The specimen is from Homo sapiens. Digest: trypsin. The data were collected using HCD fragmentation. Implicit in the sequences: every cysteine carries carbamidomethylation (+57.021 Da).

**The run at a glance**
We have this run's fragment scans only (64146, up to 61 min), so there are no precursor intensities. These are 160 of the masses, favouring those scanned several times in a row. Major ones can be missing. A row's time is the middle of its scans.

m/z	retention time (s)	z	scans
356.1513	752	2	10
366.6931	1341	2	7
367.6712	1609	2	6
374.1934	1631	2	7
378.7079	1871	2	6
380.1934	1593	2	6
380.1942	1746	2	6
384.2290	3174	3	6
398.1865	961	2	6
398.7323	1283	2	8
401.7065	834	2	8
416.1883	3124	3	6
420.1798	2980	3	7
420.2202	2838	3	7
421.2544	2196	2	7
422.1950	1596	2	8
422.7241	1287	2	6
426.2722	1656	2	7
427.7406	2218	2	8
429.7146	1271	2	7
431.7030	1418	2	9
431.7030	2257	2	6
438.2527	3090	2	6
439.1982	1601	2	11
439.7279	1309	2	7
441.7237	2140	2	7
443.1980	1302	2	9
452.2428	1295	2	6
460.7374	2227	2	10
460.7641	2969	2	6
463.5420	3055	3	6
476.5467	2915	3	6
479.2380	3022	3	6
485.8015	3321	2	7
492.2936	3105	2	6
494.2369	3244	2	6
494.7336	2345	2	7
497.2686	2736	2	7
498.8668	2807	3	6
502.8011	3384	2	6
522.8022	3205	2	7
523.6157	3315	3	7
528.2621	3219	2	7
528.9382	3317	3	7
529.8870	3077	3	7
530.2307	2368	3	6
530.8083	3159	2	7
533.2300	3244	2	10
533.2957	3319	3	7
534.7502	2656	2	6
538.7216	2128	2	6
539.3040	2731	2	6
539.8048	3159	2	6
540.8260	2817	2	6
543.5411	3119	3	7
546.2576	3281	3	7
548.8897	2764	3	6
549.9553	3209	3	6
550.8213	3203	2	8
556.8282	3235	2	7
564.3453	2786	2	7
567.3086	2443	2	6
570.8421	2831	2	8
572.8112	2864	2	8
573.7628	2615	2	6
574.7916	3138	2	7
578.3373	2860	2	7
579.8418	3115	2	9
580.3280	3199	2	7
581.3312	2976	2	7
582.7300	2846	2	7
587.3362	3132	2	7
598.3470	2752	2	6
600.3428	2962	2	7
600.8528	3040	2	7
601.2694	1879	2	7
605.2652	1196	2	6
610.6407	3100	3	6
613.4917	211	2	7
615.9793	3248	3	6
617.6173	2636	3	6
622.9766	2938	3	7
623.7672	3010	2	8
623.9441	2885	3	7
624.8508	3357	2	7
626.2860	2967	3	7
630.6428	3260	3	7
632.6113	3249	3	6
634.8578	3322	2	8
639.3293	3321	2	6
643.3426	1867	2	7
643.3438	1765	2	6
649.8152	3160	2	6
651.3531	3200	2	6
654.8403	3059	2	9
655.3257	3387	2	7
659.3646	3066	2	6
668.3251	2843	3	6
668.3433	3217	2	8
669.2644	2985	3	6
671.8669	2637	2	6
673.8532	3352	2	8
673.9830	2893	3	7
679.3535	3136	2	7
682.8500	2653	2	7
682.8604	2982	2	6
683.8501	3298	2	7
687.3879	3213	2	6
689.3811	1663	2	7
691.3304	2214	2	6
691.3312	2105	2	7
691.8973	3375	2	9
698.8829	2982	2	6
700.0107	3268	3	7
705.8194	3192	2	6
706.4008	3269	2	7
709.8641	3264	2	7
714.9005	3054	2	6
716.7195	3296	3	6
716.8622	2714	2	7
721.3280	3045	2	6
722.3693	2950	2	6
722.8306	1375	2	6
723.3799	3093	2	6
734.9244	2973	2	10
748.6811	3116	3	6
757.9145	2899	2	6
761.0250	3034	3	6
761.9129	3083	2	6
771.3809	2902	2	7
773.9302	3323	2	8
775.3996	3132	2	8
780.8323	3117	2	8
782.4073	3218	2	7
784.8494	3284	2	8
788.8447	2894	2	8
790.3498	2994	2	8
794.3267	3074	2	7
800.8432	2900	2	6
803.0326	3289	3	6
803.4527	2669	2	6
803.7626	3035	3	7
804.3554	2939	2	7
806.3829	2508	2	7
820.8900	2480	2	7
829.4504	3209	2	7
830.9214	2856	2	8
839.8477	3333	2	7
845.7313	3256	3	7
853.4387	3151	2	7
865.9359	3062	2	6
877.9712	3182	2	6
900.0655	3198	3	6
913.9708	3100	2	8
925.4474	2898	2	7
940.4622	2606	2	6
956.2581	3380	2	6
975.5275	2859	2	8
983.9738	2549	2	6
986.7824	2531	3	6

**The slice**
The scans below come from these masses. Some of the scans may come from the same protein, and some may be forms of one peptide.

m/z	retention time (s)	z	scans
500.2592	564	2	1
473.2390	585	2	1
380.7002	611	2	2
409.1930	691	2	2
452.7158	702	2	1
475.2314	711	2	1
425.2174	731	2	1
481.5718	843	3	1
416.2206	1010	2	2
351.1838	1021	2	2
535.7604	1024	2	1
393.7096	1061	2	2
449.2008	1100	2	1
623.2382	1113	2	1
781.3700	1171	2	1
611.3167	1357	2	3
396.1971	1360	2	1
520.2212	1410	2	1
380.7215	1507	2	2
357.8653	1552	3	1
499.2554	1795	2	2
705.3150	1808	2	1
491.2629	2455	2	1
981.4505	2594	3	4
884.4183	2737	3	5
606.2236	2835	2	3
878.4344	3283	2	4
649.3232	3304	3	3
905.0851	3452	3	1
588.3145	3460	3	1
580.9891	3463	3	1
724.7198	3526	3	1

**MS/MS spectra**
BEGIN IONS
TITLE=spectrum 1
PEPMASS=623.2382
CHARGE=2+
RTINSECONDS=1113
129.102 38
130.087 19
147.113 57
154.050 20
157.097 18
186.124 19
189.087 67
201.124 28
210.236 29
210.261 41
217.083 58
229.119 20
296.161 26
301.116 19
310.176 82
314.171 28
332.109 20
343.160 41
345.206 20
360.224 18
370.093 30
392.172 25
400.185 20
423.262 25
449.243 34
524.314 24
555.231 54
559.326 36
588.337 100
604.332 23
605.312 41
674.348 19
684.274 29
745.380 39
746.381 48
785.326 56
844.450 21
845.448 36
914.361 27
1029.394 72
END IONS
First choice: SEDETEYGCR, probability 99%
From: Ceramide transfer protein (CERT1, Q9Y5P4)
Fragment matches: 392.172 y3, 555.231 y4, 684.274 y5, 785.326 y6, 914.361 y7, 1029.394 y8, 217.083 b2, 332.109 b3, 189.087 a2

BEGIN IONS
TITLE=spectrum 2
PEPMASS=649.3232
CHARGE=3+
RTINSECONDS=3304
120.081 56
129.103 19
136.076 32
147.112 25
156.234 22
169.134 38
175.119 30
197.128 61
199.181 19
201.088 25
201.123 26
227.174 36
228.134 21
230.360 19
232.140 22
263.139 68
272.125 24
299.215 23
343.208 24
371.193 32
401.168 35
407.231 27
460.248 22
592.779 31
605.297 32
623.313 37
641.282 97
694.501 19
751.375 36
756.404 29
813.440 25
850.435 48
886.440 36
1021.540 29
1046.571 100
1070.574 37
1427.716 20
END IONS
First choice: EAAEAEAEVPVVQYVGER, probability 99%
From: RCC1-like G exchanging factor-like protein (RCC1L, Q96I51)
Fragment matches: 175.119 y1, 460.248 y4, 623.313 y5, 751.375 y6, 850.435 y7, 1046.571 y9, 201.088 b2, 272.125 b3, 401.168 b4, 605.297 y5-H2O, 136.076 imm(Y)

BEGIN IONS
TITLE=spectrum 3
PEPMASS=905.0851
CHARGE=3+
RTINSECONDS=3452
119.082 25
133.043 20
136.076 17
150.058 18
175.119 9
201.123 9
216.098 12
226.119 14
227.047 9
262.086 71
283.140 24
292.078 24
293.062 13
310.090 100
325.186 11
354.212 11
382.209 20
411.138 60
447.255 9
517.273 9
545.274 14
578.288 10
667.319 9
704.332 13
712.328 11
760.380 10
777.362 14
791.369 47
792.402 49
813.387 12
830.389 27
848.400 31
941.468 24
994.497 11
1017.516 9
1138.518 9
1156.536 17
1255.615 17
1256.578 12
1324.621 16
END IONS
First choice: GPQVYTMAPPKEEMTQSQVSITCM, probability 90%
Fragment matches: 150.058 y1, 310.090 y2, 411.138 y3, 283.140 b3, 382.209 b4, 545.274 b5, 777.362 b7, 848.400 b8, 292.078 y2-H2O, 830.389 b8-H2O, 354.212 a4, 325.186 int. PQV, 133.043 imm(C(cam)), 136.076 imm(Y)

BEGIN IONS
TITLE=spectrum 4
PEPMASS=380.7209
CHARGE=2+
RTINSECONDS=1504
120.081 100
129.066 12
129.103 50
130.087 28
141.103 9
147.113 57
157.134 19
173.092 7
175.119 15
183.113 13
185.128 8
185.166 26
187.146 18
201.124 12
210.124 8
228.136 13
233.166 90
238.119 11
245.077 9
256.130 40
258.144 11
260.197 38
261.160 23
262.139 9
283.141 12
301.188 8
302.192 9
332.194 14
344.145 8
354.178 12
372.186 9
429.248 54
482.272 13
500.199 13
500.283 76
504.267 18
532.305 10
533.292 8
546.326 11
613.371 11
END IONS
First choice: FIAPGQK, probability 99%
From: Asparaginyl-tRNA synthetase (NARS2, Q96I59)
Fragment matches: 147.113 y1, 500.283 y5, 613.371 y6, 261.160 b2, 332.194 b3, 429.248 b4, 129.103 y1-H2O, 130.087 y1-NH3, 258.144 y2-NH3, 233.166 a2, 157.134 int. IA-CO, 185.128 int. IA, 283.141 int. PGQ, 354.178 int. APGQ, 120.081 imm(F)

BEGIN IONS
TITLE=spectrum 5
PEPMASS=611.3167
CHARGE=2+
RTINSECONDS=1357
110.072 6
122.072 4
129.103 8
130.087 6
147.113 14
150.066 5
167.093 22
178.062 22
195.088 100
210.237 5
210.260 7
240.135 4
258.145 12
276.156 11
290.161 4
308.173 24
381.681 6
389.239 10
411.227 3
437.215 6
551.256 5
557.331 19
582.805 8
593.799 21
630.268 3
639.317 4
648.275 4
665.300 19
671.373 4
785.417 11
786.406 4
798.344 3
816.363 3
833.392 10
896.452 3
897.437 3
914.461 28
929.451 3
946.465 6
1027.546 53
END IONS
First choice: GHLENNPALEK, probability 99%
From: Large ribosomal subunit protein uL10 (RPLP0, P05388) (or a close relative)
Fragment matches: 147.113 y1, 276.156 y2, 389.239 y3, 557.331 y5, 671.373 y6, 785.417 y7, 914.461 y8, 1027.546 y9, 582.805 y10++, 195.088 b2, 308.173 b3, 437.215 b4, 551.256 b5, 665.300 b6, 381.681 b7++, 833.392 b8, 129.103 y1-H2O, 130.087 y1-NH3, 258.145 y2-H2O, 896.452 y8-H2O, 897.437 y8-NH3, 290.161 b3-H2O, 648.275 b6-NH3, 816.363 b8-NH3, 929.451 b9-NH3, 167.093 a2, 411.227 int. PALE, 110.072 imm(H)

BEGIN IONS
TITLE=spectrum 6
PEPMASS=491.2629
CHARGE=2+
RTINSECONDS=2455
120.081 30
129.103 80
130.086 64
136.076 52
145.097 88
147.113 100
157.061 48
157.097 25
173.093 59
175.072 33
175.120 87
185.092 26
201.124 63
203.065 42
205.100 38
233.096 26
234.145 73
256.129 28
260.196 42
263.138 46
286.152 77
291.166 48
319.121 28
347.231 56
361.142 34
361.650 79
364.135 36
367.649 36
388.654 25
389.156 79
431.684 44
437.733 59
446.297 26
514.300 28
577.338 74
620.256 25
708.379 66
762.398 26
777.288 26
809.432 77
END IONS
First choice: ATTMMVLSK, probability 99%
From: Asparaginyl-tRNA synthetase (NARS2, Q96I59)
Fragment matches: 147.113 y1, 234.145 y2, 347.231 y3, 446.297 y4, 577.338 y5, 708.379 y6, 809.432 y7, 173.093 b2, 129.103 y1-H2O, 130.086 y1-NH3, 256.129 b3-H2O, 145.097 a2, 364.135 int. TMM

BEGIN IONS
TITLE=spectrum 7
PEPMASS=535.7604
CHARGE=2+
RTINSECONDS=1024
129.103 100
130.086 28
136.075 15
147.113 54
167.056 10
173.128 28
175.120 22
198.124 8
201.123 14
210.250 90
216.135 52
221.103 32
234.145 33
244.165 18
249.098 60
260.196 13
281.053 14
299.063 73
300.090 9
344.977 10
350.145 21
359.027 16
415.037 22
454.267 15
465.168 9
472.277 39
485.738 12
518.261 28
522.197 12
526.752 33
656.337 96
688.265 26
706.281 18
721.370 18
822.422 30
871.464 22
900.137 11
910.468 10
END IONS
First choice: [Gln->pyro-Glu]-QHTDGTTISK, probability 99%
From: Glutamate-rich protein 1 (ERICH1, Q86X53)
Fragment matches: 147.113 y1, 234.145 y2, 721.370 y7, 822.422 y8, 249.098 b2, 350.145 b3, 465.168 b4, 522.197 b5, 129.103 y1-H2O, 130.086 y1-NH3, 216.135 y2-H2O, 706.281 b7-H2O, 221.103 a2, 526.752 prec-H2O++

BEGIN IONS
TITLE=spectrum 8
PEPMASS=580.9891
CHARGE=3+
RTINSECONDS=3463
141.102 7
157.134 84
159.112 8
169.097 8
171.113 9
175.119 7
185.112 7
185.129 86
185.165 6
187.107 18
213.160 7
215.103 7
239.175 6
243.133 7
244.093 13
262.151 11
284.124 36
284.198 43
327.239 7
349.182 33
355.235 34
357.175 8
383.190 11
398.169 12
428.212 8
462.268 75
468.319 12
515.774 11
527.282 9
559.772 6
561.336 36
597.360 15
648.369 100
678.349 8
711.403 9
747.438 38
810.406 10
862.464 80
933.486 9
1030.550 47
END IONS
First choice: AIVAIENPADVSVISSR, probability 99%
From: Small ribosomal subunit protein uS2B (RPSA2, A0A8I5KQE6) (or a close relative)
Fragment matches: 175.119 y1, 262.151 y2, 349.182 y3, 462.268 y4, 561.336 y5, 648.369 y6, 747.438 y7, 862.464 y8, 1030.550 y10, 515.774 y10++, 185.129 b2, 284.198 b3, 355.235 b4, 468.319 b5, 597.360 b6, 711.403 b7, 157.134 a2, 327.239 a4, 141.102 int. PA-CO, 159.112 int. VS-CO, 169.097 int. PA, 171.113 int. VA, 185.165 int. IV-CO, 187.107 int. VS, 213.160 int. IV, 215.103 int. DV, 243.133 int. IE, 244.093 int. EN, 284.124 int. PAD, 357.175 int. IEN, 383.190 int. PADV, 398.169 int. NPAD, 428.212 int. AIEN

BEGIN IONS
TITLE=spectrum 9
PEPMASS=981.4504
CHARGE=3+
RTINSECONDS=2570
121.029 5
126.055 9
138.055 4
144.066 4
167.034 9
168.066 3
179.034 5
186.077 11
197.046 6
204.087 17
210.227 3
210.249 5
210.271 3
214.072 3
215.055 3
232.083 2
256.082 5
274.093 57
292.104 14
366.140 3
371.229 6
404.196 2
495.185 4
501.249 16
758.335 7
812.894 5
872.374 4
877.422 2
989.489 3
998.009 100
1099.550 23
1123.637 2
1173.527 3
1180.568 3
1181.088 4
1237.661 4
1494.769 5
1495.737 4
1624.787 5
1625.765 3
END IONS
First choice: KLEPSGPISTINPCPPCK with O-linked sugar of composition HexNAc1Hex1NeuAc2 (+947.323 Da) (unlocalised), probability 90%
Fragment matches: 404.196 y3, 501.249 y4, 758.335 y6, 872.374 y7, 1173.527 y10, 1624.787 y15, 812.894 y15++, 877.422 y16++, 371.229 b3, 1123.637 b11, 1237.661 b12, 1494.769 b14, 138.055 oxonium HexNAc fragment, 144.066 oxonium HexNAc fragment, 168.066 oxonium HexNAc-2H2O, 186.077 oxonium HexNAc-H2O, 204.087 oxonium HexNAc, 274.093 oxonium NeuAc-H2O, 292.104 oxonium NeuAc, 366.140 oxonium HexHexNAc, 998.009 Y0++, 1099.550 Y1++

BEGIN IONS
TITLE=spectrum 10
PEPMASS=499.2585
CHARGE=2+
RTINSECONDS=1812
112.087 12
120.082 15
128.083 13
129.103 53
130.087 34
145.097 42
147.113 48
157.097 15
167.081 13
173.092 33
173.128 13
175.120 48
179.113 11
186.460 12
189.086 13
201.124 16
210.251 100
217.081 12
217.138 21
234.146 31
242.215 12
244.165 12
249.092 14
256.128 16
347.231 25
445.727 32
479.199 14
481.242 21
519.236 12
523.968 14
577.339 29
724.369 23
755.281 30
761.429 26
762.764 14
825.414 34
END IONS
Compared with scan 6, this peptide measures about 15.99 Da heavier. Recurring here: scan 6's b2, y1, y2, y3 and y5. Moved by the same mass: scan 6's y6 to 724.369, y7 to 825.414.
First choice: ATTM[Oxidation]MVLSK, probability 95%
From: Asparaginyl-tRNA synthetase (NARS2, Q96I59)
Fragment matches: 147.113 y1, 234.146 y2, 347.231 y3, 577.339 y5, 724.369 y6, 825.414 y7, 173.092 b2, 129.103 y1-H2O, 130.087 y1-NH3, 761.429 y7-CH4SO, 256.128 b3-H2O, 145.097 a2, 479.199 int. TM[Oxidation]MV

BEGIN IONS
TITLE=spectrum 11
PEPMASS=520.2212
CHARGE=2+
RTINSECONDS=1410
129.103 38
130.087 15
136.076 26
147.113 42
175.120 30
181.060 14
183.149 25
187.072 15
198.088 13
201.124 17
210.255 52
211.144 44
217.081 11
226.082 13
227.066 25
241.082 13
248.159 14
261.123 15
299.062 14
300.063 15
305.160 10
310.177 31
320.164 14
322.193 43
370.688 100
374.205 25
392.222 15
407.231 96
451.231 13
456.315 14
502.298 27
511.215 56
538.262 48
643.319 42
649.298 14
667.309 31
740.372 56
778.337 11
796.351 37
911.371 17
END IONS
First choice: QDEESEFR, probability 99%
From: 28S rRNA (uridine-N(3))-methyltransferase (SPOUT1, Q5T280)
Fragment matches: 175.120 y1, 322.193 y2, 451.231 y3, 538.262 y4, 667.309 y5, 796.351 y6, 911.371 y7, 305.160 y2-NH3, 261.123 y4-NH3++, 649.298 y5-H2O, 778.337 y6-H2O, 226.082 b2-H2O, 227.066 b2-NH3, 511.215 prec-H2O++

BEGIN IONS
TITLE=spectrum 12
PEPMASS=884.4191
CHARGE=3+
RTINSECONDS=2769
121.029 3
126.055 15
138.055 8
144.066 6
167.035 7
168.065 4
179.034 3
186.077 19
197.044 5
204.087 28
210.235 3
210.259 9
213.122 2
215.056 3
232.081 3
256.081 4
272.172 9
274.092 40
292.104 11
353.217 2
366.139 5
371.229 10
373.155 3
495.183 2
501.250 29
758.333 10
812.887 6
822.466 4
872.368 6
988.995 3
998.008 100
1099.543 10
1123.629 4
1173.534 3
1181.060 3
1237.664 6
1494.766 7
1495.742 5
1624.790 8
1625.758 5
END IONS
First choice: no reliable match

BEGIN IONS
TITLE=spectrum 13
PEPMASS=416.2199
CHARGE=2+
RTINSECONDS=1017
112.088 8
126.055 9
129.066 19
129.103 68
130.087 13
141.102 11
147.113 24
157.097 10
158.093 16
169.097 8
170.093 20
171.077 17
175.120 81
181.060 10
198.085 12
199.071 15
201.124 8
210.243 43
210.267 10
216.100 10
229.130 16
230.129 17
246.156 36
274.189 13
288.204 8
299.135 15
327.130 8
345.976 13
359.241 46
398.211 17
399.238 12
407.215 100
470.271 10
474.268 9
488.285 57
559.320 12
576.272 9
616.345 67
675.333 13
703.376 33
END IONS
First choice: QSGAEALR, probability 40% or QGSAEALR, probability 30%
The peaks leave doubt about the order of one residue pair.
Fragment matches (best match): 175.120 y1, 288.204 y2, 359.241 y3, 488.285 y4, 559.320 y5, 616.345 y6, 703.376 y7, 216.100 b2, 158.093 y1-NH3, 470.271 y4-H2O, 198.085 b2-H2O, 199.071 b2-NH3, 327.130 b4-NH3, 407.215 prec-H2O++, 129.066 int. GA, 112.088 imm(R-NH3)

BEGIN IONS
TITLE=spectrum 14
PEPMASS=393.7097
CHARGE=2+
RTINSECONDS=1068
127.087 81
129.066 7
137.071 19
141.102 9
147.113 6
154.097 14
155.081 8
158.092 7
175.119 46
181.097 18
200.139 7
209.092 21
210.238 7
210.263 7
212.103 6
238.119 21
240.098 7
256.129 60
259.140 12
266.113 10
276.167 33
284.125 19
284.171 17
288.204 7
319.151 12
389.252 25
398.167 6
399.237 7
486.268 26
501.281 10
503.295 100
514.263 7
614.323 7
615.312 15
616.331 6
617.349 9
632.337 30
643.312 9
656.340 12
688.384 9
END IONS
First choice: GPENTLR, probability 99%
From: E3 ubiquitin-protein ligase MYCBP2 (MYCBP2, O75592)
Fragment matches: 175.119 y1, 288.204 y2, 389.252 y3, 503.295 y4, 632.337 y5, 155.081 b2, 284.125 b3, 398.167 b4, 158.092 y1-NH3, 486.268 y4-NH3, 614.323 y5-H2O, 615.312 y5-NH3, 137.071 b2-H2O, 266.113 b3-H2O, 127.087 a2, 256.129 a3

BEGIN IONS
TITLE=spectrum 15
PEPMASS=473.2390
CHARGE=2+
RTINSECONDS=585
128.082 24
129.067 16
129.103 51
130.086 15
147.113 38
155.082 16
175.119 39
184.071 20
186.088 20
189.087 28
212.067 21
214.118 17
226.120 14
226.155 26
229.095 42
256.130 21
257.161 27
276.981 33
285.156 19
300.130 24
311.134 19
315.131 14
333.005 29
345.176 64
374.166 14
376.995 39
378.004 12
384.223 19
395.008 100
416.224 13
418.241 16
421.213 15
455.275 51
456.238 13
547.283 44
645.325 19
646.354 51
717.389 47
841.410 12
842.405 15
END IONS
First choice: NNAVEDRK, probability 90%
From: CUGBP Elav-like family member 1 (CELF1, Q92879)
Fragment matches: 147.113 y1, 418.241 y3, 547.283 y4, 646.354 y5, 717.389 y6, 416.224 y7++, 229.095 b2, 300.130 b3, 129.103 y1-H2O, 130.086 y1-NH3, 212.067 b2-NH3, 285.156 int. NAV

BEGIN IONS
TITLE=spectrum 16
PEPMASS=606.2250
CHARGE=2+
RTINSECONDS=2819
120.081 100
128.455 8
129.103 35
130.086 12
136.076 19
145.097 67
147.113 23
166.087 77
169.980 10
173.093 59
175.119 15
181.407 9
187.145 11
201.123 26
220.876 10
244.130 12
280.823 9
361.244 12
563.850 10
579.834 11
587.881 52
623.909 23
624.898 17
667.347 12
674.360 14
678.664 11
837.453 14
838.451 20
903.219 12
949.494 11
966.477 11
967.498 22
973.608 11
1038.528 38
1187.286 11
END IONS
First choice: KDDGDSM[Oxidation]CGGPG, probability 45%
From: CLIP-associating protein 2 (CLASP2, O75122), if the peptide is right
Fragment matches: 173.093 y2, 244.130 b2

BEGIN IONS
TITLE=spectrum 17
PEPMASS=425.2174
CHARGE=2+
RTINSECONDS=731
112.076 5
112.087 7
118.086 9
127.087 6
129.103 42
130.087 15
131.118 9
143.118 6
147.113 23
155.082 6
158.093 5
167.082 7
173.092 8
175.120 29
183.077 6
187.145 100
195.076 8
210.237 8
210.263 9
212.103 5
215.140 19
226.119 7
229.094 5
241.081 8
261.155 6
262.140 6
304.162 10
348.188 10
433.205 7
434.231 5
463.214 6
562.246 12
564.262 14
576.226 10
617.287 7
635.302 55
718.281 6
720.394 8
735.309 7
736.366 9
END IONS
First choice: TLATDSNK, probability 90%
From: Interferon-related developmental regulator 2 (IFRD2, Q12894)
Fragment matches: 147.113 y1, 261.155 y2, 348.188 y3, 463.214 y4, 564.262 y5, 635.302 y6, 215.140 b2, 129.103 y1-H2O, 130.087 y1-NH3, 617.287 y6-H2O, 187.145 a2, 155.082 int. AT-H2O, 173.092 int. AT

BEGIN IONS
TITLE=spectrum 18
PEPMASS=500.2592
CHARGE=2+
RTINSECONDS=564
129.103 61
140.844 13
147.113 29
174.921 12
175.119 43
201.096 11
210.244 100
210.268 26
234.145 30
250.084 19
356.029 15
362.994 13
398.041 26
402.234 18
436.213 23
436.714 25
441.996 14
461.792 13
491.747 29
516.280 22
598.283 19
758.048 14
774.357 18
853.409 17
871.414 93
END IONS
First choice: KPEENPASK, probability 99%
From: Eukaryotic translation initiation factor 4B (EIF4B, P23588)
Fragment matches: 147.113 y1, 234.145 y2, 402.234 y4, 516.280 y5, 774.357 y7, 871.414 y8, 436.213 y8++, 598.283 b5, 853.409 b8, 129.103 y1-H2O, 491.747 prec-NH3++, 436.714 y8++ 13C

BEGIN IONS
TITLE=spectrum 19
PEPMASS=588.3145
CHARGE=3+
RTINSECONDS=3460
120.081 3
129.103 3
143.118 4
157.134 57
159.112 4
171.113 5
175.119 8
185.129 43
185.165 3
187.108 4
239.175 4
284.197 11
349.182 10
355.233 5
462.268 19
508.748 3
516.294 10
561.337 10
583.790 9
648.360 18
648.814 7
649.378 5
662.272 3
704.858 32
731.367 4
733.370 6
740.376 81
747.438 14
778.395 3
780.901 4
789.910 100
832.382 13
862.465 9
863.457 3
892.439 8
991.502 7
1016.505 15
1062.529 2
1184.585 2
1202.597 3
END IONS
Compared with scan 8, this peptide measures about 21.98 Da heavier. Recurring here: scan 8's b2, b3, b4, y1, y3, y4, y5 and y7.
First choice: AIVAIENPADVSVISSR plus a sodium ion in place of a proton (+21.982 Da), site not determined, probability 90%
From: Small ribosomal subunit protein uS2B (RPSA2, A0A8I5KQE6) (or a close relative)
Fragment matches: 175.119 y1, 349.182 y3, 462.268 y4, 561.337 y5, 747.438 y7, 583.790 y11++, 704.858 y13++, 740.376 y14++, 789.910 y15++, 185.129 b2, 284.197 b3, 355.233 b4, 1016.505 b10, 1202.597 b12, 731.367 y14-H2O++, 780.901 y15-H2O++, 862.465 b9-NH3, 1184.585 b12-H2O, 157.134 a2, 143.118 int. VA-CO, 159.112 int. VS-CO, 171.113 int. VA, 187.108 int. VS

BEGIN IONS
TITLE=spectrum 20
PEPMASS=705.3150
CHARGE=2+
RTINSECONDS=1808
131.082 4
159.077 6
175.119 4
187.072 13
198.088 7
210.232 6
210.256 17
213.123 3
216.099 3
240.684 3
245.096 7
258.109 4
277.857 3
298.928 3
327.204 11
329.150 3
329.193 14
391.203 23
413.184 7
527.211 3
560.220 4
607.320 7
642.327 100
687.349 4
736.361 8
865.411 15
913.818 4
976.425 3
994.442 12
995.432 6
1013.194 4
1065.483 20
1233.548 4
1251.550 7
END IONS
First choice: not identified

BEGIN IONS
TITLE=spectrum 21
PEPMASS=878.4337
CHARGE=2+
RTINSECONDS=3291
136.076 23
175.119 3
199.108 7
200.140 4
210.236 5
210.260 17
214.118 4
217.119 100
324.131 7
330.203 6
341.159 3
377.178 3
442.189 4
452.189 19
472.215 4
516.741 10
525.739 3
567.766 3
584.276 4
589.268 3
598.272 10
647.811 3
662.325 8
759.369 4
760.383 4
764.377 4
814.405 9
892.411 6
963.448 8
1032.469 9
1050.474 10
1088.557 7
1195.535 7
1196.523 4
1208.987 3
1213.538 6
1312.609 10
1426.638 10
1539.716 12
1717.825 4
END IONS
First choice: ADHQPLTEASYVNLPT, probability 99%
From: Small ribosomal subunit protein uS2B (RPSA2, A0A8I5KQE6) (or a close relative)
Fragment matches: 217.119 y2, 330.203 y3, 324.131 b3, 452.189 b4, 662.325 b6, 892.411 b8, 963.448 b9, 1050.474 b10, 525.739 b10++, 1213.538 b11, 1312.609 b12, 1426.638 b13, 1539.716 b14, 199.108 y2-H2O, 1032.469 b10-H2O, 516.741 b10-H2O++, 1195.535 b11-H2O, 1196.523 b11-NH3, 598.272 b11-H2O++, 647.811 b12-H2O++, 214.118 int. VN, 377.178 int. YVN, 136.076 imm(Y)

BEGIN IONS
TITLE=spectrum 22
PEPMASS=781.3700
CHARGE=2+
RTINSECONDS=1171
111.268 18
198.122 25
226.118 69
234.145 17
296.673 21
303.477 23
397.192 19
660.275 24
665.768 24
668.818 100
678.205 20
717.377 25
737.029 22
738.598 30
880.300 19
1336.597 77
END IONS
First choice: no reliable match

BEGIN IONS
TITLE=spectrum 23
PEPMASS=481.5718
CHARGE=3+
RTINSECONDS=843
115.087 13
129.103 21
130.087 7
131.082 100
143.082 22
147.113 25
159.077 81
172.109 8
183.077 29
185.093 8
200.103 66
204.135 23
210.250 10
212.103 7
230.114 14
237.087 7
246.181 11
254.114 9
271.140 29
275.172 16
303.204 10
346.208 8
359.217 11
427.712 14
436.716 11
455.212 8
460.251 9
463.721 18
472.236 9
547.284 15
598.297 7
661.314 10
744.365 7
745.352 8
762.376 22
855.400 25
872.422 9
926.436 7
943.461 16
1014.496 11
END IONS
First choice: SAAQAAAQT[Dehydrated]NSNAAGK, probability 55%
From: SERPINE1 mRNA-binding protein 1 (SERBP1, Q8NC51), if the peptide is right
Fragment matches: 147.113 y1, 204.135 y2, 275.172 y3, 346.208 y4, 460.251 y5, 547.284 y6, 744.365 y8, 872.422 y9, 436.716 y9++, 943.461 y10, 472.236 y10++, 1014.496 y11, 159.077 b2, 230.114 b3, 129.103 y1-H2O, 130.087 y1-NH3, 855.400 y9-NH3, 427.712 y9-H2O++, 926.436 y10-NH3, 463.721 y10-NH3++, 598.297 y13-H2O++, 212.103 b3-H2O, 131.082 a2, 115.087 int. AA-CO, 143.082 int. AA, 172.109 int. AQ-CO, 200.103 int. AQ, 271.140 int. AAQ

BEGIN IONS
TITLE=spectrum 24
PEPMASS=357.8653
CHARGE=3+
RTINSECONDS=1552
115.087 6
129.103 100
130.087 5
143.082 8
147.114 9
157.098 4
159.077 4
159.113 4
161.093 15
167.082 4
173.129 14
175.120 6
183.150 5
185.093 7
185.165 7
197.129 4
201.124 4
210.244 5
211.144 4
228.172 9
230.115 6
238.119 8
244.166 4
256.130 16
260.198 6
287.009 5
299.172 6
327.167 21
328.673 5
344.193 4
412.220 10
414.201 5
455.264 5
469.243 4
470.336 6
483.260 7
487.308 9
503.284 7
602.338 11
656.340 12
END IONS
First choice: no confident match

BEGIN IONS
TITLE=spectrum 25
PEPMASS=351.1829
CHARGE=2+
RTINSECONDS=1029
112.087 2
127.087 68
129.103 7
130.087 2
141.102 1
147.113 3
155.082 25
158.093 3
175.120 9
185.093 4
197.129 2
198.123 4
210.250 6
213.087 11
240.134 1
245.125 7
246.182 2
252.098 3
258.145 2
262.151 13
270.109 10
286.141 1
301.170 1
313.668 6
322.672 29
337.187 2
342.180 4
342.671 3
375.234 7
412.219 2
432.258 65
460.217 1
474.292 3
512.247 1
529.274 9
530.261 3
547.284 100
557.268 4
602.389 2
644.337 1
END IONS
First choice: GPDGLSR, probability 99%
From: CUGBP Elav-like family member 1 (CELF1, Q92879) (or a close relative)
Fragment matches: 175.120 y1, 262.151 y2, 375.234 y3, 432.258 y4, 547.284 y5, 644.337 y6, 322.672 y6++, 155.082 b2, 270.109 b3, 158.093 y1-NH3, 245.125 y2-NH3, 529.274 y5-H2O, 530.261 y5-NH3, 313.668 y6-H2O++, 252.098 b3-H2O, 127.087 a2, 342.180 prec-H2O++, 342.671 prec-NH3++, 185.093 int. PD-CO, 213.087 int. PD, 240.134 int. GLS-H2O, 258.145 int. GLS, 286.141 int. DGL, 112.087 imm(R-NH3)

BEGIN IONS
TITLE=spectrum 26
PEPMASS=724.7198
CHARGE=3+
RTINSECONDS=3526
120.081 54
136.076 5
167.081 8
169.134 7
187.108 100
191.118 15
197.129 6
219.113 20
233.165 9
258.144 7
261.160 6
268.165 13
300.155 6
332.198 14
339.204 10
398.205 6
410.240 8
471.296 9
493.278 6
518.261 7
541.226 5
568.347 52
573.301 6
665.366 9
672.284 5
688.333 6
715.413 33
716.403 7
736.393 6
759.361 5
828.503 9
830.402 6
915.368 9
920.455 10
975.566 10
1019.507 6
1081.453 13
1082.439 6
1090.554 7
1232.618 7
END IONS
First choice: AFLADPSAFVAAAPVAAATTAAPA, probability 90%
From: Large ribosomal subunit protein uL10 (RPLP0, P05388)
Fragment matches: 187.108 y2, 258.144 y3, 219.113 b2, 332.198 b3, 518.261 b5, 920.455 b9, 1019.507 b10, 1090.554 b11, 1232.618 b13, 191.118 a2, 169.134 int. PV-CO, 197.129 int. PV, 233.165 int. FL-CO, 261.160 int. FL, 268.165 int. APV, 300.155 int. LAD, 339.204 int. AAPV, 410.240 int. PVAAA, 573.301 int. PSAFVA, 120.081 imm(F)

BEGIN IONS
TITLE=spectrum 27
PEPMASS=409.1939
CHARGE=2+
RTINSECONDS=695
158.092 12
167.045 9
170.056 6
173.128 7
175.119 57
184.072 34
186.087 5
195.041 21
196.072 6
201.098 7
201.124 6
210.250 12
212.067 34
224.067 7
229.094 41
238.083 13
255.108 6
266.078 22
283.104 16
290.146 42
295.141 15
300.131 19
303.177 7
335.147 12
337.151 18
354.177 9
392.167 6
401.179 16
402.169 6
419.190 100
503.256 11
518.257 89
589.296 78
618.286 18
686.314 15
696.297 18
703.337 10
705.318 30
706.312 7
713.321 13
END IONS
Relative to scan 15, this peptide measures about 128.09 Da lighter. The peaks in common include scan 15's b2 and b3. Shifted by that mass: scan 15's y3 to 290.146 (y2 here), y4 to 419.190 (y3 here), y5 to 518.257 (y4 here), y6 to 589.296 (y5 here).
First choice: NNAVEDR, probability 99%
From: CUGBP Elav-like family member 1 (CELF1, Q92879)
Fragment matches: 175.119 y1, 290.146 y2, 419.190 y3, 518.257 y4, 589.296 y5, 703.337 y6, 229.094 b2, 300.131 b3, 158.092 y1-NH3, 401.179 y3-H2O, 686.314 y6-NH3, 212.067 b2-NH3, 283.104 b3-NH3, 201.098 a2, 186.087 int. NA

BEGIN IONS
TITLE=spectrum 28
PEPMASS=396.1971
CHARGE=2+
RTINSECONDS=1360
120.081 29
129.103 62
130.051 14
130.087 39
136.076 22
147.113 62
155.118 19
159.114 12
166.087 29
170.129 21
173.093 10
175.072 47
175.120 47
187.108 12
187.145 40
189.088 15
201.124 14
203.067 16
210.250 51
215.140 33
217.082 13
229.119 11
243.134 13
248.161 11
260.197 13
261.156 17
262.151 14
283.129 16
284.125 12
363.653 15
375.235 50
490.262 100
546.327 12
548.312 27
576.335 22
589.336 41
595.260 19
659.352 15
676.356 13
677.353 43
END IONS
First choice: DSVDLSR, probability 90%
From: Activating signal cointegrator 1 complex subunit 2 (ASCC2, Q9H1I8)
Fragment matches: 175.120 y1, 262.151 y2, 375.235 y3, 490.262 y4, 589.336 y5, 676.356 y6, 203.067 b2, 284.125 b3-H2O, 175.072 a2

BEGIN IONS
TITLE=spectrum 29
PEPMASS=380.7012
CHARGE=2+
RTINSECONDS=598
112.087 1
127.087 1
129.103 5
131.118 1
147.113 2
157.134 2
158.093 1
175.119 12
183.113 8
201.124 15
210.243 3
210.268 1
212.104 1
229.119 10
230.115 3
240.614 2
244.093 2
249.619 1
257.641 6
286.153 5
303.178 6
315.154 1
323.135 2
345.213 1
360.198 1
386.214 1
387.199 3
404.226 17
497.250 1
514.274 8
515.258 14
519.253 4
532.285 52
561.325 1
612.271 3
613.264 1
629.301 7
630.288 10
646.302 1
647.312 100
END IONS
First choice: LDAGTQR, probability 99%
From: Proto-oncogene tyrosine-protein kinase ROS (ROS1, P08922)
Fragment matches: 175.119 y1, 303.178 y2, 404.226 y3, 532.285 y5, 647.312 y6, 229.119 b2, 158.093 y1-NH3, 286.153 y2-NH3, 386.214 y3-H2O, 387.199 y3-NH3, 514.274 y5-H2O, 515.258 y5-NH3, 257.641 y5-H2O++, 629.301 y6-H2O, 630.288 y6-NH3, 315.154 y6-H2O++, 201.124 a2, 212.104 int. TQ-H2O, 230.115 int. TQ, 244.093 int. DAG, 112.087 imm(R-NH3)

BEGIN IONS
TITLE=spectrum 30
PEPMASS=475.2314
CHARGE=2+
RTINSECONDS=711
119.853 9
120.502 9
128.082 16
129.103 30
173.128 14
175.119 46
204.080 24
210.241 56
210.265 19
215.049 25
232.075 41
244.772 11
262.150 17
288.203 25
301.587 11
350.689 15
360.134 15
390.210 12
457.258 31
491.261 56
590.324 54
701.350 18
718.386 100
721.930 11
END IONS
First choice: ACQVTQSR, probability 99%
From: Dr1-associated corepressor (DRAP1, Q14919)
Fragment matches: 175.119 y1, 262.150 y2, 390.210 y3, 491.261 y4, 590.324 y5, 718.386 y6, 232.075 b2, 360.134 b3, 701.350 y6-NH3, 350.689 y6-H2O++, 204.080 a2

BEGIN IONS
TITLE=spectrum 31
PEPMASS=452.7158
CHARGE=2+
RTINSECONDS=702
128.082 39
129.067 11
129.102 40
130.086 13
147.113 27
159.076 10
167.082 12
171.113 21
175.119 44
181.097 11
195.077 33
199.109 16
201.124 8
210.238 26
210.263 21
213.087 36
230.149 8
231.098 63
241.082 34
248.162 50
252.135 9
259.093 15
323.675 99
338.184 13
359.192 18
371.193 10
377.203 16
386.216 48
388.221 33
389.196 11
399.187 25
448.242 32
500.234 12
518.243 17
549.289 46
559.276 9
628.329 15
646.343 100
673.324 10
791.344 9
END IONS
First choice: EEPTAETK, probability 99%
From: tRNA (adenine(58)-N(1))-methyltransferase non-catalytic subunit TRM6 (TRMT6, Q9UJA5)
Fragment matches: 147.113 y1, 248.162 y2, 377.203 y3, 448.242 y4, 549.289 y5, 646.343 y6, 323.675 y6++, 259.093 b2, 129.102 y1-H2O, 130.086 y1-NH3, 230.149 y2-H2O, 359.192 y3-H2O, 628.329 y6-H2O, 241.082 b2-H2O, 231.098 a2, 171.113 int. PT-CO, 181.097 int. PT-H2O, 199.109 int. PT, 399.187 int. EPTA, 500.234 int. PTAET

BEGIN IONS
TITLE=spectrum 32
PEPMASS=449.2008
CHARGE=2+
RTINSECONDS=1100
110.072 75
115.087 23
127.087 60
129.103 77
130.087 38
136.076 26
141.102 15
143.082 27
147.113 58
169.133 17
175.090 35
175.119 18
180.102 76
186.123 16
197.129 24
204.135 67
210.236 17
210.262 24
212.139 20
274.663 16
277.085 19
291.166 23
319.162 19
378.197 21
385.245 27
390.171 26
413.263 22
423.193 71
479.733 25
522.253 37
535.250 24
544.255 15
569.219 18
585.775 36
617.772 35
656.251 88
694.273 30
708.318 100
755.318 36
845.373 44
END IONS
First choice: AAVSSM[Oxidation]CR, probability 90%
From: Interleukin-5 receptor subunit alpha (IL5RA, Q01344)
Fragment matches: 175.119 y1, 569.219 y4, 656.251 y5, 755.318 y6, 143.082 b2, 115.087 a2
Another precursor seems to contribute: LM[Oxidation]ELHGEGSSSGK/3 at m/z 449.88, with 147.113 y1, 204.135 y2, 291.166 y3, 378.197 y4, 390.171 b3, 522.253 y6, 708.318 y8, 845.373 y9

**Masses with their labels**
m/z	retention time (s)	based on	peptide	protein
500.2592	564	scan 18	KPEENPASK	EIF4B
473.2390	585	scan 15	NNAVEDRK	CELF1
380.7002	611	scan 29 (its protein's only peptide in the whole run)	LDAGTQR	ROS1 (rests on one peptide)
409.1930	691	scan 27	NNAVEDR	CELF1
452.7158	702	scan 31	EEPTAETK	TRMT6
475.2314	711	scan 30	ACQVTQSR	DRAP1
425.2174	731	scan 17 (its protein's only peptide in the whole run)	TLATDSNK	IFRD2 (rests on one peptide)
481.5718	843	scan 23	SAAQAAAQT[Dehydrated]NSNAAGK (uncertain)	SERBP1, if the peptide is right
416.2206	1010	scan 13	QSGAEALR (only a guess)	-
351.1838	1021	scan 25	GPDGLSR	CELF1 (or a close relative)
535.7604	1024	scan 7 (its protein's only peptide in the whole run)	[Gln->pyro-Glu]-QHTDGTTISK	ERICH1 (rests on one peptide)
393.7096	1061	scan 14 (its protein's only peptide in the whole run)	GPENTLR	MYCBP2 (rests on one peptide)
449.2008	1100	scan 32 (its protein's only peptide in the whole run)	AAVSSM[Oxidation]CR	IL5RA (rests on one peptide)
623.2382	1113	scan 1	SEDETEYGCR	CERT1
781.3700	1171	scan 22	unlabelled	-
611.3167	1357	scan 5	GHLENNPALEK	RPLP0 (or a close relative)
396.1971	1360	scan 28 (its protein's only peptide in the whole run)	DSVDLSR	ASCC2 (rests on one peptide)
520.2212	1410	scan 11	QDEESEFR	SPOUT1
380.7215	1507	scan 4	FIAPGQK	NARS2
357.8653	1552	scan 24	unlabelled	-
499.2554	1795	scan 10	ATTM[Oxidation]MVLSK	NARS2
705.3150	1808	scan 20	unlabelled	-
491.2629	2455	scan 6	ATTMMVLSK	NARS2
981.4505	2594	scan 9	KLEPSGPISTINPCPPCK, carrying O-linked sugar of composition HexNAc1Hex1NeuAc2 (+947.323 Da) at an undetermined site	-
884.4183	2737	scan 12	unlabelled	-
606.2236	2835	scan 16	KDDGDSM[Oxidation]CGGPG (only a guess)	CLASP2, if the peptide is right
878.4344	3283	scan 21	ADHQPLTEASYVNLPT	RPSA2 (or a close relative)
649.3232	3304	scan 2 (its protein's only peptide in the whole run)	EAAEAEAEVPVVQYVGER	RCC1L (rests on one peptide)
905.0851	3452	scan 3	GPQVYTMAPPKEEMTQSQVSITCM	-
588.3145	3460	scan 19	AIVAIENPADVSVISSR with a sodium ion in place of a proton (+21.982 Da) (unlocalised)	RPSA2 (or a close relative)
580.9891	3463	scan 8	AIVAIENPADVSVISSR	RPSA2 (or a close relative)
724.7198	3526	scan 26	AFLADPSAFVAAAPVAAATTAAPA	RPLP0

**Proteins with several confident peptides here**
- Scans 4, 6 and 10: 2 peptides of Asparaginyl-tRNA synthetase (NARS2, Q96I59). These scans cover residues 282-290 and 301-307 of its 477 residues.
- Scans 5 and 26: 2 peptides of Large ribosomal subunit protein uL10 (RPLP0, P05388). These scans cover residues 67-77 and 267-290 of its 317 residues. 1 of the peptides could also come from a close relative.
- Scans 8, 19 and 21: 2 peptides of Small ribosomal subunit protein uS2B (RPSA2, A0A8I5KQE6). These scans cover residues 64-80 and 129-144 of its 295 residues. Each could also come from a close relative.
- Scans 15, 25 and 27: 3 peptides of CUGBP Elav-like family member 1 (CELF1, Q92879). These scans cover residues 102-109 and 142-148 of its 486 residues. 1 of the peptides could also come from a close relative.